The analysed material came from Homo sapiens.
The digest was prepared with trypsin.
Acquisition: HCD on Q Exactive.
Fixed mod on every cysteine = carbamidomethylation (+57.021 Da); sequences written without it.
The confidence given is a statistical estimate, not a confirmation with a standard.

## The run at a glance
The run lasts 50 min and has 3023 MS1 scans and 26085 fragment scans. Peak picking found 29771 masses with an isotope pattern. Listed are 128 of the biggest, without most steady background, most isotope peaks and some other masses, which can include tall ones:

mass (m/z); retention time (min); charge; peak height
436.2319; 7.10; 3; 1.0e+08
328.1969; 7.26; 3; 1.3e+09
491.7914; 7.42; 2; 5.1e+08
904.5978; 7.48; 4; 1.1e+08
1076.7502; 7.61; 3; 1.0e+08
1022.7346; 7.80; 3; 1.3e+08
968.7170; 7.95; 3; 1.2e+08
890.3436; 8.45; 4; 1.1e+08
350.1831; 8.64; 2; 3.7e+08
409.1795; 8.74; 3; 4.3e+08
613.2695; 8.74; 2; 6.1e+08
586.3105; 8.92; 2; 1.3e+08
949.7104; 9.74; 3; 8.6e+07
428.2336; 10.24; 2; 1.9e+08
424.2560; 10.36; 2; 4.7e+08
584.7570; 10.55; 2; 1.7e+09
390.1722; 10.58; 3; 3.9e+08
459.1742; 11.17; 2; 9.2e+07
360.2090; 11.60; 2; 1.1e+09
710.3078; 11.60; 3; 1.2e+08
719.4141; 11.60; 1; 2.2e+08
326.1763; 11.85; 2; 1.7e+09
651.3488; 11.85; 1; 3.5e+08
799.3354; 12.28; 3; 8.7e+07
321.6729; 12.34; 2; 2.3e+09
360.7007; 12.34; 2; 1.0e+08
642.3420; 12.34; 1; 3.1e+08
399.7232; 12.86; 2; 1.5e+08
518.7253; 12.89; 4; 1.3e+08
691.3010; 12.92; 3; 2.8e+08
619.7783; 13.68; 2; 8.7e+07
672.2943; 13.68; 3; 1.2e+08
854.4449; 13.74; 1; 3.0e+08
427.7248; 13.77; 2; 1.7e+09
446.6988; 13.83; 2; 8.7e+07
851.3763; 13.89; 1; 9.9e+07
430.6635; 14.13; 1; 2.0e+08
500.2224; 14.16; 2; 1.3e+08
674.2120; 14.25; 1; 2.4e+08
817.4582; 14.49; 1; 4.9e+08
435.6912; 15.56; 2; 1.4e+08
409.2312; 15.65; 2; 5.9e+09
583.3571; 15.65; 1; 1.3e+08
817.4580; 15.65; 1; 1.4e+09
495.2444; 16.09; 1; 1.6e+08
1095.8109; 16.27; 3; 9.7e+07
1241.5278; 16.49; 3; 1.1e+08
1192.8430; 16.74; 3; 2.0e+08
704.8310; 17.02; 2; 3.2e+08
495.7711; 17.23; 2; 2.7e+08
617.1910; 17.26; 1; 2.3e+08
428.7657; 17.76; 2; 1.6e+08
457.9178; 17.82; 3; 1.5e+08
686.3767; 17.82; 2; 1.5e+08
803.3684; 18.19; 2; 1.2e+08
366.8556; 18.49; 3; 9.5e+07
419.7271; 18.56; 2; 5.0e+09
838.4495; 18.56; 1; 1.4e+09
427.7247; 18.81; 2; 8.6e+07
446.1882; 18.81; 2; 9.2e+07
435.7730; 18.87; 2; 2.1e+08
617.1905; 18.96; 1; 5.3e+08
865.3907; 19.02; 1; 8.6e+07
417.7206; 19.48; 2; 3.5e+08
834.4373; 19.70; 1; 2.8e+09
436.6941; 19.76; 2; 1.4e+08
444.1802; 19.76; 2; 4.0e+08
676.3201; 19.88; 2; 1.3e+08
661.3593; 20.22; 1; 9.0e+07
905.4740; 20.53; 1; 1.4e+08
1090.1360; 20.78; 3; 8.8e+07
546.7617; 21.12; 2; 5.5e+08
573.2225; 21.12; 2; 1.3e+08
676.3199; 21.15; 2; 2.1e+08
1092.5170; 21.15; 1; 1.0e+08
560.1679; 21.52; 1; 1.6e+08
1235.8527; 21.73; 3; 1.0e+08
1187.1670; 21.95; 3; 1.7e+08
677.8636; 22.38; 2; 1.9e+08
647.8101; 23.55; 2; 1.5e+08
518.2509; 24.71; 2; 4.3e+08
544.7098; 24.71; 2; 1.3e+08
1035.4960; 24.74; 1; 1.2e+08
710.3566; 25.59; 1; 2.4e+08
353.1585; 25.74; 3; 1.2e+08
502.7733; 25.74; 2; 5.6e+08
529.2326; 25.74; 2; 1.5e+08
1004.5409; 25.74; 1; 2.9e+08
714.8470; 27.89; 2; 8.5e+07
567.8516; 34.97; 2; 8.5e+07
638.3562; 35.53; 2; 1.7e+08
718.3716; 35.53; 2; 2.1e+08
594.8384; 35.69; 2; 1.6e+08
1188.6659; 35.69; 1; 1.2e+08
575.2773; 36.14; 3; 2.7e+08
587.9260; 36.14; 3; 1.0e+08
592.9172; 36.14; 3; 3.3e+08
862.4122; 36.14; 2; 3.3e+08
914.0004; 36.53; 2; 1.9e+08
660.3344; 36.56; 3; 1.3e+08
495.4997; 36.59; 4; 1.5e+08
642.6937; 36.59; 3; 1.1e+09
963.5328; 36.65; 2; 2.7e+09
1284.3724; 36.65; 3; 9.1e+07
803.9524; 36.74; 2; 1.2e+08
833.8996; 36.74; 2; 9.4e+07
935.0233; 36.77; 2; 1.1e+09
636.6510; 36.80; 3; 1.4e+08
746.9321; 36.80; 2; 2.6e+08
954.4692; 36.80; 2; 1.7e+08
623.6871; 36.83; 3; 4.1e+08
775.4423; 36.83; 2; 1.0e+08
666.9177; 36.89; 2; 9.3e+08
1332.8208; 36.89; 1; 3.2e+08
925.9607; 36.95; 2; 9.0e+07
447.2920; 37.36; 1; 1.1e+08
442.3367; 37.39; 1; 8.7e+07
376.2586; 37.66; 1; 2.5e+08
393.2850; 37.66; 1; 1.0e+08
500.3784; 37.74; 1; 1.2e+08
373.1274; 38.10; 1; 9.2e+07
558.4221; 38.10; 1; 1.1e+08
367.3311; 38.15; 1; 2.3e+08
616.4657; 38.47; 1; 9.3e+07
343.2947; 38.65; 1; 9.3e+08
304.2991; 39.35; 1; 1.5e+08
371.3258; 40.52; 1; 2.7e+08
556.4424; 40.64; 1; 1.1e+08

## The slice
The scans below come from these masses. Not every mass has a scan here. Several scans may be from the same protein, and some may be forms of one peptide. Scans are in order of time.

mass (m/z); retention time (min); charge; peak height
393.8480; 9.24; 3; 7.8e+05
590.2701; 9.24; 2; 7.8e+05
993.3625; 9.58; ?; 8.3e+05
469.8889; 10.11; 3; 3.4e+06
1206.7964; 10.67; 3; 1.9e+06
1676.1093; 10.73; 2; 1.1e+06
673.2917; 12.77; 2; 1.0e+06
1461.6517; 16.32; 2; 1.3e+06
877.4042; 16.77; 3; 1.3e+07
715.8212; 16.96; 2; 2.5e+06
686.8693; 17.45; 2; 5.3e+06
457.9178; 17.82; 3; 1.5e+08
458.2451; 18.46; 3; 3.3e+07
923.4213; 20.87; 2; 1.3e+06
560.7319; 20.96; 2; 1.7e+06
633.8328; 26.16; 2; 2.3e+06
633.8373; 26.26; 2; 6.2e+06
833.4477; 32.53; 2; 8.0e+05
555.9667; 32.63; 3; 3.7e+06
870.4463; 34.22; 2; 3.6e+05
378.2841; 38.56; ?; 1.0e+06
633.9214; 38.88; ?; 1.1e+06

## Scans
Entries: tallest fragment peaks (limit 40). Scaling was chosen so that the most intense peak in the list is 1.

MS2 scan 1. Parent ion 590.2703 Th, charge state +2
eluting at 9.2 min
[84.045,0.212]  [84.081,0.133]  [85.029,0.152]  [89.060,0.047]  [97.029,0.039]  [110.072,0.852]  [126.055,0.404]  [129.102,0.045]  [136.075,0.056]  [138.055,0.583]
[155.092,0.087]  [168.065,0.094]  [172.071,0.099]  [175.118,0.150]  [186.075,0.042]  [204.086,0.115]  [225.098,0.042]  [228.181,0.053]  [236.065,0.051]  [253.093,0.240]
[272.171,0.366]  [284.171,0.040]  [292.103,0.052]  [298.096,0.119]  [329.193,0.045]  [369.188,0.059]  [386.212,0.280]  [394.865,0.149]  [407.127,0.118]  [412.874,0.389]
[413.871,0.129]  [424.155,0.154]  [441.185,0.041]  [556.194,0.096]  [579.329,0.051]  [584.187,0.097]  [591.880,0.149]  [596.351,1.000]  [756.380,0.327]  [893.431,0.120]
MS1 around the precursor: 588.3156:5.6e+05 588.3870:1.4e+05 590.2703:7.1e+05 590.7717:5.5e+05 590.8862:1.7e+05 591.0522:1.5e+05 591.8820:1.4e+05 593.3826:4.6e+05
Interpreted peaks: {"175.118": "y1 +R", "329.193": "y3 +PG", "386.212": "y4 +G", "596.351": "y6 +PL", "756.380": "y7 +C", "893.431": "y8 +H", "172.071": "b2 +NG", "424.155": "b4 +DH", "584.187": "b5 +C", "369.188": "y4-NH3", "579.329": "y6-NH3", "407.127": "b4-NH3", "556.194": "a5", "225.098": "internal-DH-CO", "253.093": "internal-DH", "298.096": "internal-HC", "110.072": "imm(H)"}
Best hit: NGDHCPLGPGR
Certainty: confident
Protein: Growth/differentiation factor 15 (GDF15, Q99988)

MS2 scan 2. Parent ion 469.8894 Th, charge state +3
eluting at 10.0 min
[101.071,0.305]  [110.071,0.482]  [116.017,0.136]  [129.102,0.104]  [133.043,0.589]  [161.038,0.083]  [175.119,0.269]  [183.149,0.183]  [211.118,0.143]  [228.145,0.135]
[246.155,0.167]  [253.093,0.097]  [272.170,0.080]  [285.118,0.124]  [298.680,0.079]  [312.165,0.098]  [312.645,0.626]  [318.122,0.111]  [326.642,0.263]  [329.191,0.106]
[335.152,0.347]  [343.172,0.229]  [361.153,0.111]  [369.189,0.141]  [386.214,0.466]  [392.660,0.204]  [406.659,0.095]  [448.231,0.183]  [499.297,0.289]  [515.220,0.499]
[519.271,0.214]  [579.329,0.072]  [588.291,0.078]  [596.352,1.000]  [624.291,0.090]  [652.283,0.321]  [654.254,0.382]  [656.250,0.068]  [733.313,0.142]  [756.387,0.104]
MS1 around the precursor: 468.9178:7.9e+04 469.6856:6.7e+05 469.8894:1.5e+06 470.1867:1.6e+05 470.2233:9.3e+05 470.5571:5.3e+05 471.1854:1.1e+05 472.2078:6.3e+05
Compared with scan 1, the neutral mass is about 228.12 Da heavier. The peaks in common include that scan's y1, y3, y4, y6 and y7. Moved by the same mass: that scan's b4 to 652.283 (b6 here).
Interpreted peaks: {"175.119": "y1 +R", "329.191": "y3 +PG", "386.214": "y4 +G", "499.297": "y5 +L", "596.352": "y6 +P", "298.680": "y6++", "756.387": "y7 +C", "228.145": "b2 +AR", "343.172": "b3 +N[Deamidated]", "515.220": "b5 +GD", "652.283": "b6 +H", "326.642": "b6++", "406.659": "b7++ +C", "312.165": "y3-NH3", "369.189": "y4-NH3", "579.329": "y6-NH3", "211.118": "b2-NH3", "253.093": "internal-DH", "110.071": "imm(H)", "133.043": "imm(C(cam))"}
Best hit: ARN[Deamidated]GDHCPLGPGR
Certainty: confident
Protein: Growth/differentiation factor 15 (GDF15, Q99988)

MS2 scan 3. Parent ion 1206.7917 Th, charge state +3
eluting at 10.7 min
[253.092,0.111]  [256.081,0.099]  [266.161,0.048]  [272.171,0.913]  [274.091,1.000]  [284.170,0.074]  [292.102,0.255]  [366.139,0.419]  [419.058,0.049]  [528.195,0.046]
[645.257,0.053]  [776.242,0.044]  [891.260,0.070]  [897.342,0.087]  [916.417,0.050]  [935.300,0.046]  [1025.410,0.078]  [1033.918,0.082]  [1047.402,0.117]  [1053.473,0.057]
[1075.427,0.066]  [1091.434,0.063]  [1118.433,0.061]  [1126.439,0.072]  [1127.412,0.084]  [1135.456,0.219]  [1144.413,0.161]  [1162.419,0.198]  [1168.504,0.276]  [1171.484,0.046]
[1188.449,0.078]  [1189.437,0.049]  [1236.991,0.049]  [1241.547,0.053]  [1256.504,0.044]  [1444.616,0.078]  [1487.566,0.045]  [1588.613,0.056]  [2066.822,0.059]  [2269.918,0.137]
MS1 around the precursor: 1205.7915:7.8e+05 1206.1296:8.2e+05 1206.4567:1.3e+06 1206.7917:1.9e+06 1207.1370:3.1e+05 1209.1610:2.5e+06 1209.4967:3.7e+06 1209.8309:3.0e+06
Interpreted peaks: none made
Best hit: unknown

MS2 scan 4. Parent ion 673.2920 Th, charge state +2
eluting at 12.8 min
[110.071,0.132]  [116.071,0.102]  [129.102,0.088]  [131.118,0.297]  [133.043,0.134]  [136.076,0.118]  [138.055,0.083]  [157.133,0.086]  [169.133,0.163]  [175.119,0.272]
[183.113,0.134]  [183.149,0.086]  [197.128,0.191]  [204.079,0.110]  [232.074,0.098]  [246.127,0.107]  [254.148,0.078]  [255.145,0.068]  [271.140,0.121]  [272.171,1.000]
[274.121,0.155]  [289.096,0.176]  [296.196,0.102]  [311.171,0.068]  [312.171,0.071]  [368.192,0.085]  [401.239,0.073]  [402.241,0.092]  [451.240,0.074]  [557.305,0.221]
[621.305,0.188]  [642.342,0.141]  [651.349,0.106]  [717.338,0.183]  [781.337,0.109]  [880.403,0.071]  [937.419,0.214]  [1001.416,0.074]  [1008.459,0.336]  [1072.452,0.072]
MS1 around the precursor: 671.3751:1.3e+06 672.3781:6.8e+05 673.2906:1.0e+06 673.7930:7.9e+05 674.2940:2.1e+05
Interpreted peaks: {"175.119": "y1 +R", "621.305": "y5", "781.337": "y6 +C", "1001.416": "y8 +GY", "1072.452": "y9 +A", "274.121": "b2 +IC", "557.305": "y5-CH4SO", "717.338": "y6-CH4SO", "880.403": "y7-CH4SO", "937.419": "y8-CH4SO", "1008.459": "y9-CH4SO", "246.127": "a2", "133.043": "imm(C(cam))", "136.076": "imm(Y)"}
Best hit: ICAGYCPTM[Oxidation]TR
Certainty: leaning
Alternative assignments: ICAGYCP[Oxidation]TMTR [doubtful]
The peaks do not settle the modification site.
Protein: Choriogonadotropin subunit beta variant 2 (CGB2, Q6NT52) (or a close relative)

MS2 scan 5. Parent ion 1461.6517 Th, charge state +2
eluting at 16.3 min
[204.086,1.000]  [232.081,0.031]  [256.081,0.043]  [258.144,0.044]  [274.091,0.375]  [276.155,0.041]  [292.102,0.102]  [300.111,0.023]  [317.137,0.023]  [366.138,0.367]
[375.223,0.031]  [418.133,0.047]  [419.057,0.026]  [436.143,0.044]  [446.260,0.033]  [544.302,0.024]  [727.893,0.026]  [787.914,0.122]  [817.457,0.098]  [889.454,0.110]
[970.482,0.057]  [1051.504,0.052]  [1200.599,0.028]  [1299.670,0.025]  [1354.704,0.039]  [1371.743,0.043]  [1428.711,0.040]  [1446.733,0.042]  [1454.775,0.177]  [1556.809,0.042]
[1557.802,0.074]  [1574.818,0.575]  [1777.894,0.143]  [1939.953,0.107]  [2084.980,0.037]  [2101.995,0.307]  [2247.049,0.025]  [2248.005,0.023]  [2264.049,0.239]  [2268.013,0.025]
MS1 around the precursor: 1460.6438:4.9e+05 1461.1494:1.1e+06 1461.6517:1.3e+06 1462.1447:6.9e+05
Interpreted peaks: {"276.155": "y2 +EK", "375.223": "y3 +V", "446.260": "y4 +A", "317.137": "b2 +CR", "258.144": "y2-H2O", "300.111": "b2-NH3", "204.086": "HexNAc oxonium", "366.138": "HexHexNAc oxonium", "787.914": "Y1++", "889.454": "Y2++", "970.482": "Y3++", "1051.504": "Y4++", "1371.743": "Y0", "1574.818": "Y1", "1777.894": "Y2", "1939.953": "Y3", "2101.995": "Y4", "2264.049": "Y5"}
Best hit: CRPINATLAVEK, glycosylated (about 1550 Da of glycan, composition uncertain), taking the precursor as the M+1 isotope peak
Certainty: fairly confident
Protein: Choriogonadotropin subunit beta variant 2 (CGB2, Q6NT52) (or a close relative)

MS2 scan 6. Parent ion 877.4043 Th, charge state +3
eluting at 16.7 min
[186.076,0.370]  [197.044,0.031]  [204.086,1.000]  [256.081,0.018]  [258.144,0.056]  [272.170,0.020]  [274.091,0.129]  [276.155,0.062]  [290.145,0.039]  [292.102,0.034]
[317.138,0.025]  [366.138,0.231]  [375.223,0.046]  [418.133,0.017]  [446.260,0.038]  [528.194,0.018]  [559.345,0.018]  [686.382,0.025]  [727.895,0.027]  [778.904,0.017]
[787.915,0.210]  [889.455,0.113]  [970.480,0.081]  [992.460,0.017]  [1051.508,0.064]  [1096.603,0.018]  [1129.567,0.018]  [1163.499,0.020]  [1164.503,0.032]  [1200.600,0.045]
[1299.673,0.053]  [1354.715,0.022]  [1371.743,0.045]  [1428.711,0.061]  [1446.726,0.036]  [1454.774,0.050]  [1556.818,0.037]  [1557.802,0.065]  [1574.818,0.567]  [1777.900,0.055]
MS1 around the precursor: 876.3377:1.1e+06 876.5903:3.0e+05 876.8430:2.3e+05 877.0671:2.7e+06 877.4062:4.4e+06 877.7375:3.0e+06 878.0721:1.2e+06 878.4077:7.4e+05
Interpreted peaks: {"276.155": "y2 +EK", "375.223": "y3 +V", "446.260": "y4 +A", "559.345": "y5 +L", "317.138": "b2 +CR", "258.144": "y2-H2O", "186.076": "HexNAc-H2O oxonium", "204.086": "HexNAc oxonium", "366.138": "HexHexNAc oxonium", "528.194": "Hex2HexNAc oxonium", "787.915": "Y1++", "889.455": "Y2++", "970.480": "Y3++", "1051.508": "Y4++", "1371.743": "Y0", "1574.818": "Y1", "1777.900": "Y2"}
Best hit: CRPINATLAVEK, glycosylated (about 1257 Da of glycan, composition uncertain), taking the precursor as the M+1 isotope peak
Certainty: fairly confident
Protein: Choriogonadotropin subunit beta variant 2 (CGB2, Q6NT52) (or a close relative)

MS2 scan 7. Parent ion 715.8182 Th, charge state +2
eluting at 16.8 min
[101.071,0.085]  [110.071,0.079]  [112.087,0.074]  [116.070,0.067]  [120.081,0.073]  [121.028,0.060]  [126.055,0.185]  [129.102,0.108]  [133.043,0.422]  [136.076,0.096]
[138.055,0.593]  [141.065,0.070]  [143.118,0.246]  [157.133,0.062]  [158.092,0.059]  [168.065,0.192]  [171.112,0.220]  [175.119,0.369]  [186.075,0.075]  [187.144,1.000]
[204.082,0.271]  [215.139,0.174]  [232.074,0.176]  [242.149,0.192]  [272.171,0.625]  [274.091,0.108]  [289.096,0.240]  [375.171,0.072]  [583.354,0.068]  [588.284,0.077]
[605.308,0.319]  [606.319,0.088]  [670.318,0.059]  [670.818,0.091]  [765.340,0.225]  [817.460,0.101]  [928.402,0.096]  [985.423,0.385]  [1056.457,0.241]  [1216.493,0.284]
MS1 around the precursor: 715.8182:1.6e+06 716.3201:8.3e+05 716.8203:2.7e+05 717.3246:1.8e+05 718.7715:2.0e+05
Interpreted peaks: {"175.119": "y1 +R", "605.308": "y5", "765.340": "y6 +C", "928.402": "y7 +Y", "985.423": "y8 +G", "1056.457": "y9 +A", "1216.493": "y10 +C", "215.139": "b2 +TI", "375.171": "b3 +C", "158.092": "y1-NH3", "588.284": "y5-NH3", "187.144": "a2", "204.082": "internal-CA-CO", "232.074": "internal-CA", "289.096": "internal-CAG", "112.087": "imm(R-NH3)", "133.043": "imm(C(cam))", "136.076": "imm(Y)"}
Best hit: TICAGYCPTMTR
Certainty: confident
Protein: Choriogonadotropin subunit beta variant 2 (CGB2, Q6NT52) (or a close relative)

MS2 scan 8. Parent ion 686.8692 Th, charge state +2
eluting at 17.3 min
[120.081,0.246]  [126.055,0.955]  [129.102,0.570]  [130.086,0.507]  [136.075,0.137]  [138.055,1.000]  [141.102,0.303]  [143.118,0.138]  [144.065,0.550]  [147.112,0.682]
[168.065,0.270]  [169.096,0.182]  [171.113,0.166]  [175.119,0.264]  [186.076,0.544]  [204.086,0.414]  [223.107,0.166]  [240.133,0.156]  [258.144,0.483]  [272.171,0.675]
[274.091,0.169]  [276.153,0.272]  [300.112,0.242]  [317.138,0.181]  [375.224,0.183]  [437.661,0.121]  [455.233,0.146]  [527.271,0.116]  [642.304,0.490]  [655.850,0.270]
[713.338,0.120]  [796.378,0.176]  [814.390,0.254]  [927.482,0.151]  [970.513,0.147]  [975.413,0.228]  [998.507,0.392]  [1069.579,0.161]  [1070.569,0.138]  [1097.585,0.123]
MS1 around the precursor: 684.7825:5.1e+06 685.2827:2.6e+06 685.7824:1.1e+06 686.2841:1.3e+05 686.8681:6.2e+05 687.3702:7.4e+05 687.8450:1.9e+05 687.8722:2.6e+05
Interpreted peaks: {"147.112": "y1 +K", "276.153": "y2 +E", "375.224": "y3 +V", "317.138": "b2 +CR", "527.271": "b4 +PI", "642.304": "b5 +N[Deamidated]", "713.338": "b6 +A", "814.390": "b7 +T", "927.482": "b8 +L", "998.507": "b9 +A", "1097.585": "b10 +V", "129.102": "y1-H2O", "130.086": "y1-NH3", "258.144": "y2-H2O", "300.112": "b2-NH3", "796.378": "b7-H2O", "455.233": "b8-H2O++", "970.513": "a9", "1069.579": "a10"}
Best hit: CRPIN[Deamidated]ATLAVEK
Certainty: confident
Protein: Choriogonadotropin subunit beta variant 2 (CGB2, Q6NT52) (or a close relative)

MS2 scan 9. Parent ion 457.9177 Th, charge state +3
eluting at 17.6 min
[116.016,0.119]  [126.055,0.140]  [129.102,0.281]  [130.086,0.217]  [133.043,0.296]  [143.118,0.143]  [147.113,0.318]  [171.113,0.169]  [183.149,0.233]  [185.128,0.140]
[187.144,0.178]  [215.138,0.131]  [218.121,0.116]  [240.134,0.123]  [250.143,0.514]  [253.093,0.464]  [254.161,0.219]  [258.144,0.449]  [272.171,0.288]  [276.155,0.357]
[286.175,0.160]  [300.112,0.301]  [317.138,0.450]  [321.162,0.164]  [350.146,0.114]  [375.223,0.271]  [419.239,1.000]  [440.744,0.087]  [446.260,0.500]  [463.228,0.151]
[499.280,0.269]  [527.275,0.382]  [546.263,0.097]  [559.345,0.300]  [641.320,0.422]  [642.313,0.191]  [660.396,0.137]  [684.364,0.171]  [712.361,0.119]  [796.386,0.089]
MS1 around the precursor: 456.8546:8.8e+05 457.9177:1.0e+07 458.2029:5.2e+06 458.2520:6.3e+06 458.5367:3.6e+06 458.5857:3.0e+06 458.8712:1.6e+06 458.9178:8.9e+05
Compared with scan 8, this peptide measures about 0.99 Da lighter. Recurring here: that scan's b2, b4, y1, y2 and y3. Moved by the same mass: that scan's b5 to 641.320, b6 to 712.361.
Interpreted peaks: {"147.113": "y1 +K", "276.155": "y2 +E", "375.223": "y3 +V", "446.260": "y4 +A", "559.345": "y5 +L", "660.396": "y6 +T", "317.138": "b2 +CR", "527.275": "b4 +PI", "641.320": "b5 +N", "321.162": "b5++", "712.361": "b6 +A", "129.102": "y1-H2O", "130.086": "y1-NH3", "258.144": "y2-H2O", "300.112": "b2-NH3", "133.043": "a1", "499.280": "a4", "684.364": "a6", "143.118": "internal-AV-CO", "171.113": "internal-AV", "185.128": "internal-LA", "187.144": "internal-TL-CO", "215.138": "internal-TL", "254.161": "internal-RP", "286.175": "internal-ATL"}
Best hit: CRPINATLAVEK
Certainty: confident
Protein: Choriogonadotropin subunit beta variant 2 (CGB2, Q6NT52) (or a close relative)

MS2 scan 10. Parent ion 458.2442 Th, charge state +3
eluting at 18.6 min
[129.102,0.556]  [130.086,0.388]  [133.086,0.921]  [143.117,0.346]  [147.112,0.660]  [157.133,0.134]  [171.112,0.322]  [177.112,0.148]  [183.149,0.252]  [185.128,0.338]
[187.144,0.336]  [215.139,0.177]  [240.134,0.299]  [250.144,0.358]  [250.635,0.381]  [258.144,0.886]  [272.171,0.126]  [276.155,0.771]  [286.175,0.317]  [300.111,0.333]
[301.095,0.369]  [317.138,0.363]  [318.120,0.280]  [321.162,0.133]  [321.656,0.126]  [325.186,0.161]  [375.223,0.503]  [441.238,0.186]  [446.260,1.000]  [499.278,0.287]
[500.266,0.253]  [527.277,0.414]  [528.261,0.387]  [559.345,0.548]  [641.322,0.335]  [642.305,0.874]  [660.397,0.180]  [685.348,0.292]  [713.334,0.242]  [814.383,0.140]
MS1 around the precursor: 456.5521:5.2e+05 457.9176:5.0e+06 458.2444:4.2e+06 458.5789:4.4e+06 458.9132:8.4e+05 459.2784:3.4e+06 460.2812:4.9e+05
The same neutral mass as scan 8, at another charge. Shared peaks include that scan's b2, b4, b5, b6, b7, y1, y2 and y3.
Interpreted peaks: {"147.112": "y1 +K", "276.155": "y2 +E", "375.223": "y3 +V", "446.260": "y4 +A", "559.345": "y5 +L", "660.397": "y6 +T", "317.138": "b2 +CR", "527.277": "b4 +PI", "642.305": "b5 +N[Deamidated]", "321.656": "b5++", "713.334": "b6 +A", "814.383": "b7 +T", "129.102": "y1-H2O", "130.086": "y1-NH3", "258.144": "y2-H2O", "300.111": "b2-NH3", "499.278": "a4", "685.348": "a6", "143.117": "internal-AV-CO", "157.133": "internal-LA-CO", "171.112": "internal-AV", "185.128": "internal-LA", "187.144": "internal-TL-CO", "215.139": "internal-TL", "286.175": "internal-ATL"}
Best hit: CRPIN[Deamidated]ATLAVEK
Certainty: fairly confident
Protein: Choriogonadotropin subunit beta variant 2 (CGB2, Q6NT52) (or a close relative)

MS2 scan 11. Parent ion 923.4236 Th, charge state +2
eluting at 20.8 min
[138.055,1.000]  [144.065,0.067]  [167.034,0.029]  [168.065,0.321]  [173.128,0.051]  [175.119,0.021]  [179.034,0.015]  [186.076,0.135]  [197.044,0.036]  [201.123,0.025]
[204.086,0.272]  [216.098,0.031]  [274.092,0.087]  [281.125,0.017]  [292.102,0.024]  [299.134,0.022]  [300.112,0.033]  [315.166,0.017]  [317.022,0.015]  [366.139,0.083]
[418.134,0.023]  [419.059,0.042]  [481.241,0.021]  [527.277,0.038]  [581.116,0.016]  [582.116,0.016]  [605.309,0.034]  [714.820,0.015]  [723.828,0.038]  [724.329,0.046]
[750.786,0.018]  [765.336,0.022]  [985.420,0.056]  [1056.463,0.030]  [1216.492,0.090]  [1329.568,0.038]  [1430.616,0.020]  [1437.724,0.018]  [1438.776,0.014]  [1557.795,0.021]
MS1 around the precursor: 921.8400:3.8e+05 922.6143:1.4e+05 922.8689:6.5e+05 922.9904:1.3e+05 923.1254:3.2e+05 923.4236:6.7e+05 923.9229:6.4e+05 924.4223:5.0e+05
Against scan 7, this peptide measures about 415.21 Da heavier. Shared peaks include scan 7's y1, y5, y6, y8, y9 and y10.
Interpreted peaks: {"175.119": "y1 +R", "605.309": "y5", "765.336": "y6 +C", "985.420": "y8 +GY", "1056.463": "y9 +A", "1216.492": "y10 +C", "1329.568": "y11 +I", "1430.616": "y12 +T", "201.123": "b2 +TV", "315.166": "b3 +N", "173.128": "a2"}
Best hit: TVNTTICAGYCPTMTR
Certainty: fairly confident
Protein: Choriogonadotropin subunit beta variant 2 (CGB2, Q6NT52) (or a close relative)

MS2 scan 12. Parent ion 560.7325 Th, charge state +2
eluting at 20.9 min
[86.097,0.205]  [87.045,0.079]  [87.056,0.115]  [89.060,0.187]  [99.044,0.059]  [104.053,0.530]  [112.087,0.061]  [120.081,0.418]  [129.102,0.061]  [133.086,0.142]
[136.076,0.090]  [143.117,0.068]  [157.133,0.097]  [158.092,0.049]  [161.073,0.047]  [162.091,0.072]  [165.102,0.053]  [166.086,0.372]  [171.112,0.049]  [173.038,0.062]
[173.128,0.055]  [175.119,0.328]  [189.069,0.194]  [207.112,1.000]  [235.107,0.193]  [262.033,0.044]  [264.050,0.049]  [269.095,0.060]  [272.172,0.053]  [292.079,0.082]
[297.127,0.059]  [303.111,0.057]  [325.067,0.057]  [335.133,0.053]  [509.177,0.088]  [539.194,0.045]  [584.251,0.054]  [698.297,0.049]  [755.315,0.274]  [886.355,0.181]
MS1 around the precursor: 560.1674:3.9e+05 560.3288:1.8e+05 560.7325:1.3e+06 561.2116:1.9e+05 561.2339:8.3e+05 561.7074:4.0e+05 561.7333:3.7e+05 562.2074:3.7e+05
Interpreted peaks: {"175.119": "y1 +R", "584.251": "y4 +YMD", "698.297": "y5 +N", "755.315": "y6 +G", "886.355": "y7 +M", "235.107": "b2 +SF", "158.092": "y1-NH3", "207.112": "a2", "161.073": "internal-MG-CO", "189.069": "internal-MG", "303.111": "internal-MGN", "335.133": "internal-GNY", "87.056": "imm(N)", "104.053": "imm(M)", "112.087": "imm(R-NH3)", "120.081": "imm(F)", "136.076": "imm(Y)"}
Best hit: SFMGNYMDR
Certainty: confident
Protein: Peptidoglycan recognition protein 1 (PGLYRP1, O75594)

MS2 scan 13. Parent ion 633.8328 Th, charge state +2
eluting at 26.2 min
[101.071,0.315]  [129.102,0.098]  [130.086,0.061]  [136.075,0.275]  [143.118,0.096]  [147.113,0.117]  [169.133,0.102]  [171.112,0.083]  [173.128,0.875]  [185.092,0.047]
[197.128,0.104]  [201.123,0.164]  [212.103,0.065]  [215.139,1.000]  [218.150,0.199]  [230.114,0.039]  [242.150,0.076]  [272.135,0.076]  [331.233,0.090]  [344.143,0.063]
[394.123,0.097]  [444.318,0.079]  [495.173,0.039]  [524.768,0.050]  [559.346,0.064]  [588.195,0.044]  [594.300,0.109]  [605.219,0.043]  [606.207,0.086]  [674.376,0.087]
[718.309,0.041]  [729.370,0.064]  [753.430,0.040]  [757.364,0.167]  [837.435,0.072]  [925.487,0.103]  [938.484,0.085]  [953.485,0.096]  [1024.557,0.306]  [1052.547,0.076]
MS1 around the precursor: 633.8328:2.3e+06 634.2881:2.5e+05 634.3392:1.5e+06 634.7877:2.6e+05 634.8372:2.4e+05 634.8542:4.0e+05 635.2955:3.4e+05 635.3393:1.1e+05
Interpreted peaks: {"147.113": "y1 +K", "218.150": "y2 +A", "331.233": "y3 +L", "444.318": "y4 +L", "559.346": "y5 +D", "674.376": "y6 +D", "837.435": "y7 +Y", "938.484": "y8 +T", "201.123": "b2 +SL", "129.102": "y1-H2O", "130.086": "y1-NH3", "524.768": "y9-H2O++", "173.128": "a2", "344.143": "internal-DDL", "394.123": "internal-YDD", "495.173": "internal-TYDD", "101.071": "imm(Q)", "136.075": "imm(Y)"}
Best hit: SLQTYDDLLAK
Certainty: confident
Protein: Growth/differentiation factor 15 (GDF15, Q99988)

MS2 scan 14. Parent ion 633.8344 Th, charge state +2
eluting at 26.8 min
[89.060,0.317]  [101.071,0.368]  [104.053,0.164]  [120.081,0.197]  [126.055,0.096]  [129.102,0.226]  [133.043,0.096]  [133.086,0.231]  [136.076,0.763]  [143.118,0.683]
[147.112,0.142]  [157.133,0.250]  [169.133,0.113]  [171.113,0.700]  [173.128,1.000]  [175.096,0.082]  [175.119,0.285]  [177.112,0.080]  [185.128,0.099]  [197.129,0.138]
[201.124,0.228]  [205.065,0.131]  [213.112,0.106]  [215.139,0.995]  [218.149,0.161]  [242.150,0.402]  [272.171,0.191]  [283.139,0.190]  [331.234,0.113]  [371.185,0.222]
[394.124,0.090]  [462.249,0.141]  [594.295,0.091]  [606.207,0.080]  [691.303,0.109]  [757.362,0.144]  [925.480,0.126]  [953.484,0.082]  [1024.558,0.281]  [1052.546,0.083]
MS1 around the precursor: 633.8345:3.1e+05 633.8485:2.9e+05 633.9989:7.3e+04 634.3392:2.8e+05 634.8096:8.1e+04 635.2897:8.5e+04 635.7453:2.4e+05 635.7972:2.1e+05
Interpreted peaks: {"147.112": "y1 +K", "218.149": "y2 +A", "331.234": "y3 +L", "201.124": "b2 +SL", "129.102": "y1-H2O", "691.303": "b6-NH3", "173.128": "a2", "394.124": "internal-YDD", "101.071": "imm(Q)", "136.076": "imm(Y)"}
Best hit: SLQTYDDLLAK
Certainty: tentative
Protein: Growth/differentiation factor 15 (GDF15, Q99988), if the peptide is right

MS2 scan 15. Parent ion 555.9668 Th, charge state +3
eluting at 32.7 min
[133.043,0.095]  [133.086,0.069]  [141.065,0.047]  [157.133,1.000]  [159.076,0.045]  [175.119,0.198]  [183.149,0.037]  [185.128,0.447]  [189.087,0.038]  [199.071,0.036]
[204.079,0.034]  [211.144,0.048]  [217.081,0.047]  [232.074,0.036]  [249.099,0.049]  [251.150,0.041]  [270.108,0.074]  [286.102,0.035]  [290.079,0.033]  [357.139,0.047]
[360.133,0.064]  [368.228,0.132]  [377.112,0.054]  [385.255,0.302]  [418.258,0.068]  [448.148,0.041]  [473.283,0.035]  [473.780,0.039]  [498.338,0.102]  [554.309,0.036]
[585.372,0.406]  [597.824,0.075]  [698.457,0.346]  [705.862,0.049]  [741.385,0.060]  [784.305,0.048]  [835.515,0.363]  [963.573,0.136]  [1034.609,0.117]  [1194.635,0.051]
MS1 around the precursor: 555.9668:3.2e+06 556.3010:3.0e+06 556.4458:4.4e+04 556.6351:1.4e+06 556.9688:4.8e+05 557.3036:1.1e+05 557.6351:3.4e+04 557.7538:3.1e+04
Interpreted peaks: {"175.119": "y1 +R", "385.255": "y3 +PL", "498.338": "y4 +L", "585.372": "y5 +S", "698.457": "y6 +L", "835.515": "y7 +H", "418.258": "y7++", "963.573": "y8 +Q", "1034.609": "y9 +A", "1194.635": "y10 +C", "597.824": "y10++", "705.862": "y12++ +SE", "741.385": "y13++ +A", "185.128": "b2 +AL", "368.228": "y3-NH3", "473.283": "y8-H2O++", "473.780": "y8-NH3++", "157.133": "a2", "141.065": "internal-AS-H2O", "159.076": "internal-AS", "183.149": "internal-LP-CO", "189.087": "internal-SE-CO", "199.071": "internal-SE-H2O", "204.079": "internal-CA-CO", "211.144": "internal-LP", "217.081": "internal-SE", "232.074": "internal-CA", "251.150": "internal-HL", "290.079": "internal-EC", "360.133": "internal-CAQ", "377.112": "internal-SEC", "448.148": "internal-ASEC", "133.043": "imm(C(cam))"}
Best hit: ALASECAQHLSLPLR
Certainty: confident
Protein: Peptidoglycan recognition protein 1 (PGLYRP1, O75594)

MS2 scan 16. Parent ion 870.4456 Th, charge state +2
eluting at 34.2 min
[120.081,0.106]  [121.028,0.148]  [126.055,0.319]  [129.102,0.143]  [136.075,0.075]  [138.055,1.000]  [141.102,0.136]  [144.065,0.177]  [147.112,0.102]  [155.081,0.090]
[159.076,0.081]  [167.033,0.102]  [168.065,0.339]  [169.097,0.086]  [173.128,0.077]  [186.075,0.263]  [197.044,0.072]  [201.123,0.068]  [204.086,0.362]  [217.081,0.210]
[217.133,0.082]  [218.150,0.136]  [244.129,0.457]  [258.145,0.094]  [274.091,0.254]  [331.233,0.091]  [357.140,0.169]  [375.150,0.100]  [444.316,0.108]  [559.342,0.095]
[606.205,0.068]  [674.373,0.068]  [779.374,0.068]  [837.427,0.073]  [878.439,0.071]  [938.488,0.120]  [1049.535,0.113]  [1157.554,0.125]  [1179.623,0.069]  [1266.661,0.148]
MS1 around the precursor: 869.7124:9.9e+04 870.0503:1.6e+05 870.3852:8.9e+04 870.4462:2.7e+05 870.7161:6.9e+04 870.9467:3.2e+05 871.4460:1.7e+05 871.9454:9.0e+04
Against scan 13, the neutral mass is about 473.23 Da heavier. Shared peaks include that scan's y1, y2, y3, y4, y5, y6, y7 and y8.
Interpreted peaks: {"147.112": "y1 +K", "218.150": "y2 +A", "331.233": "y3 +L", "444.316": "y4 +L", "559.342": "y5 +D", "674.373": "y6 +D", "837.427": "y7 +Y", "938.488": "y8 +T", "1179.623": "y10 +LQ", "1266.661": "y11 +S", "217.081": "b2 +TD", "375.150": "b4 +TG", "129.102": "y1-H2O", "201.123": "y2-NH3", "357.140": "b4-H2O", "244.129": "internal-GVS", "258.145": "internal-TGV", "136.075": "imm(Y)"}
Best hit: TDTGVSLQTYDDLLAK
Certainty: confident
Protein: Growth/differentiation factor 15 (GDF15, Q99988)

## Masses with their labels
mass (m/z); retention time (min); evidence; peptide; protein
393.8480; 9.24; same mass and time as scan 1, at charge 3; NGDHCPLGPGR; GDF15
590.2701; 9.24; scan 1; NGDHCPLGPGR; GDF15
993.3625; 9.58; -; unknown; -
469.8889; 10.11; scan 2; ARN[Deamidated]GDHCPLGPGR; GDF15
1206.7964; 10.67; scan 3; unknown; -
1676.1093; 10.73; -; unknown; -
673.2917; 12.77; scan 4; ICAGYCPTM[Oxidation]TR (site uncertain); CGB2 (or a close relative)
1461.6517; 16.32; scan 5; CRPINATLAVEK plus an N-glycan near 1550 Da; its composition is open, taking the precursor as the M+1 isotope peak; CGB2 (or a close relative)
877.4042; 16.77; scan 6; CRPINATLAVEK plus an N-glycan near 1257 Da; its composition is open, taking the precursor as the M+1 isotope peak; CGB2 (or a close relative)
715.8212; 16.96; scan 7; TICAGYCPTMTR; CGB2 (or a close relative)
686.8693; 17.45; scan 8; CRPIN[Deamidated]ATLAVEK; CGB2 (or a close relative)
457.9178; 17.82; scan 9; CRPINATLAVEK; CGB2 (or a close relative)
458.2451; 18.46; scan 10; CRPIN[Deamidated]ATLAVEK; CGB2 (or a close relative)
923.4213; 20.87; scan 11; TVNTTICAGYCPTMTR; CGB2 (or a close relative)
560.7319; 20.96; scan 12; SFMGNYMDR; PGLYRP1
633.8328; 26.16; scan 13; SLQTYDDLLAK; GDF15
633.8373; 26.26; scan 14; SLQTYDDLLAK (only a guess); GDF15, if the peptide is right
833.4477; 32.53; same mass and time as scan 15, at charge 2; ALASECAQHLSLPLR; PGLYRP1
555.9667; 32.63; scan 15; ALASECAQHLSLPLR; PGLYRP1
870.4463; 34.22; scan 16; TDTGVSLQTYDDLLAK; GDF15
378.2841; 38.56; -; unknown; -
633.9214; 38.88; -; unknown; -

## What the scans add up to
- Scans 1, 2, 13 and 16: 4 peptides of Growth/differentiation factor 15 (GDF15, Q99988). These scans cover residues 197-209 and 288-303 of its 308 residues. Scan 14 may belong here too.
- Scans 4, 5, 6, 7, 8, 9, 10 and 11: 4 peptides of Choriogonadotropin subunit beta variant 2 (CGB2, Q6NT52). These scans cover residues 27-38 and 46-61 of its 163 residues. Each could also come from a close relative.
- Scans 12 and 15: 2 peptides of Peptidoglycan recognition protein 1 (PGLYRP1, O75594). These scans cover residues 41-55 and 130-138 of its 196 residues.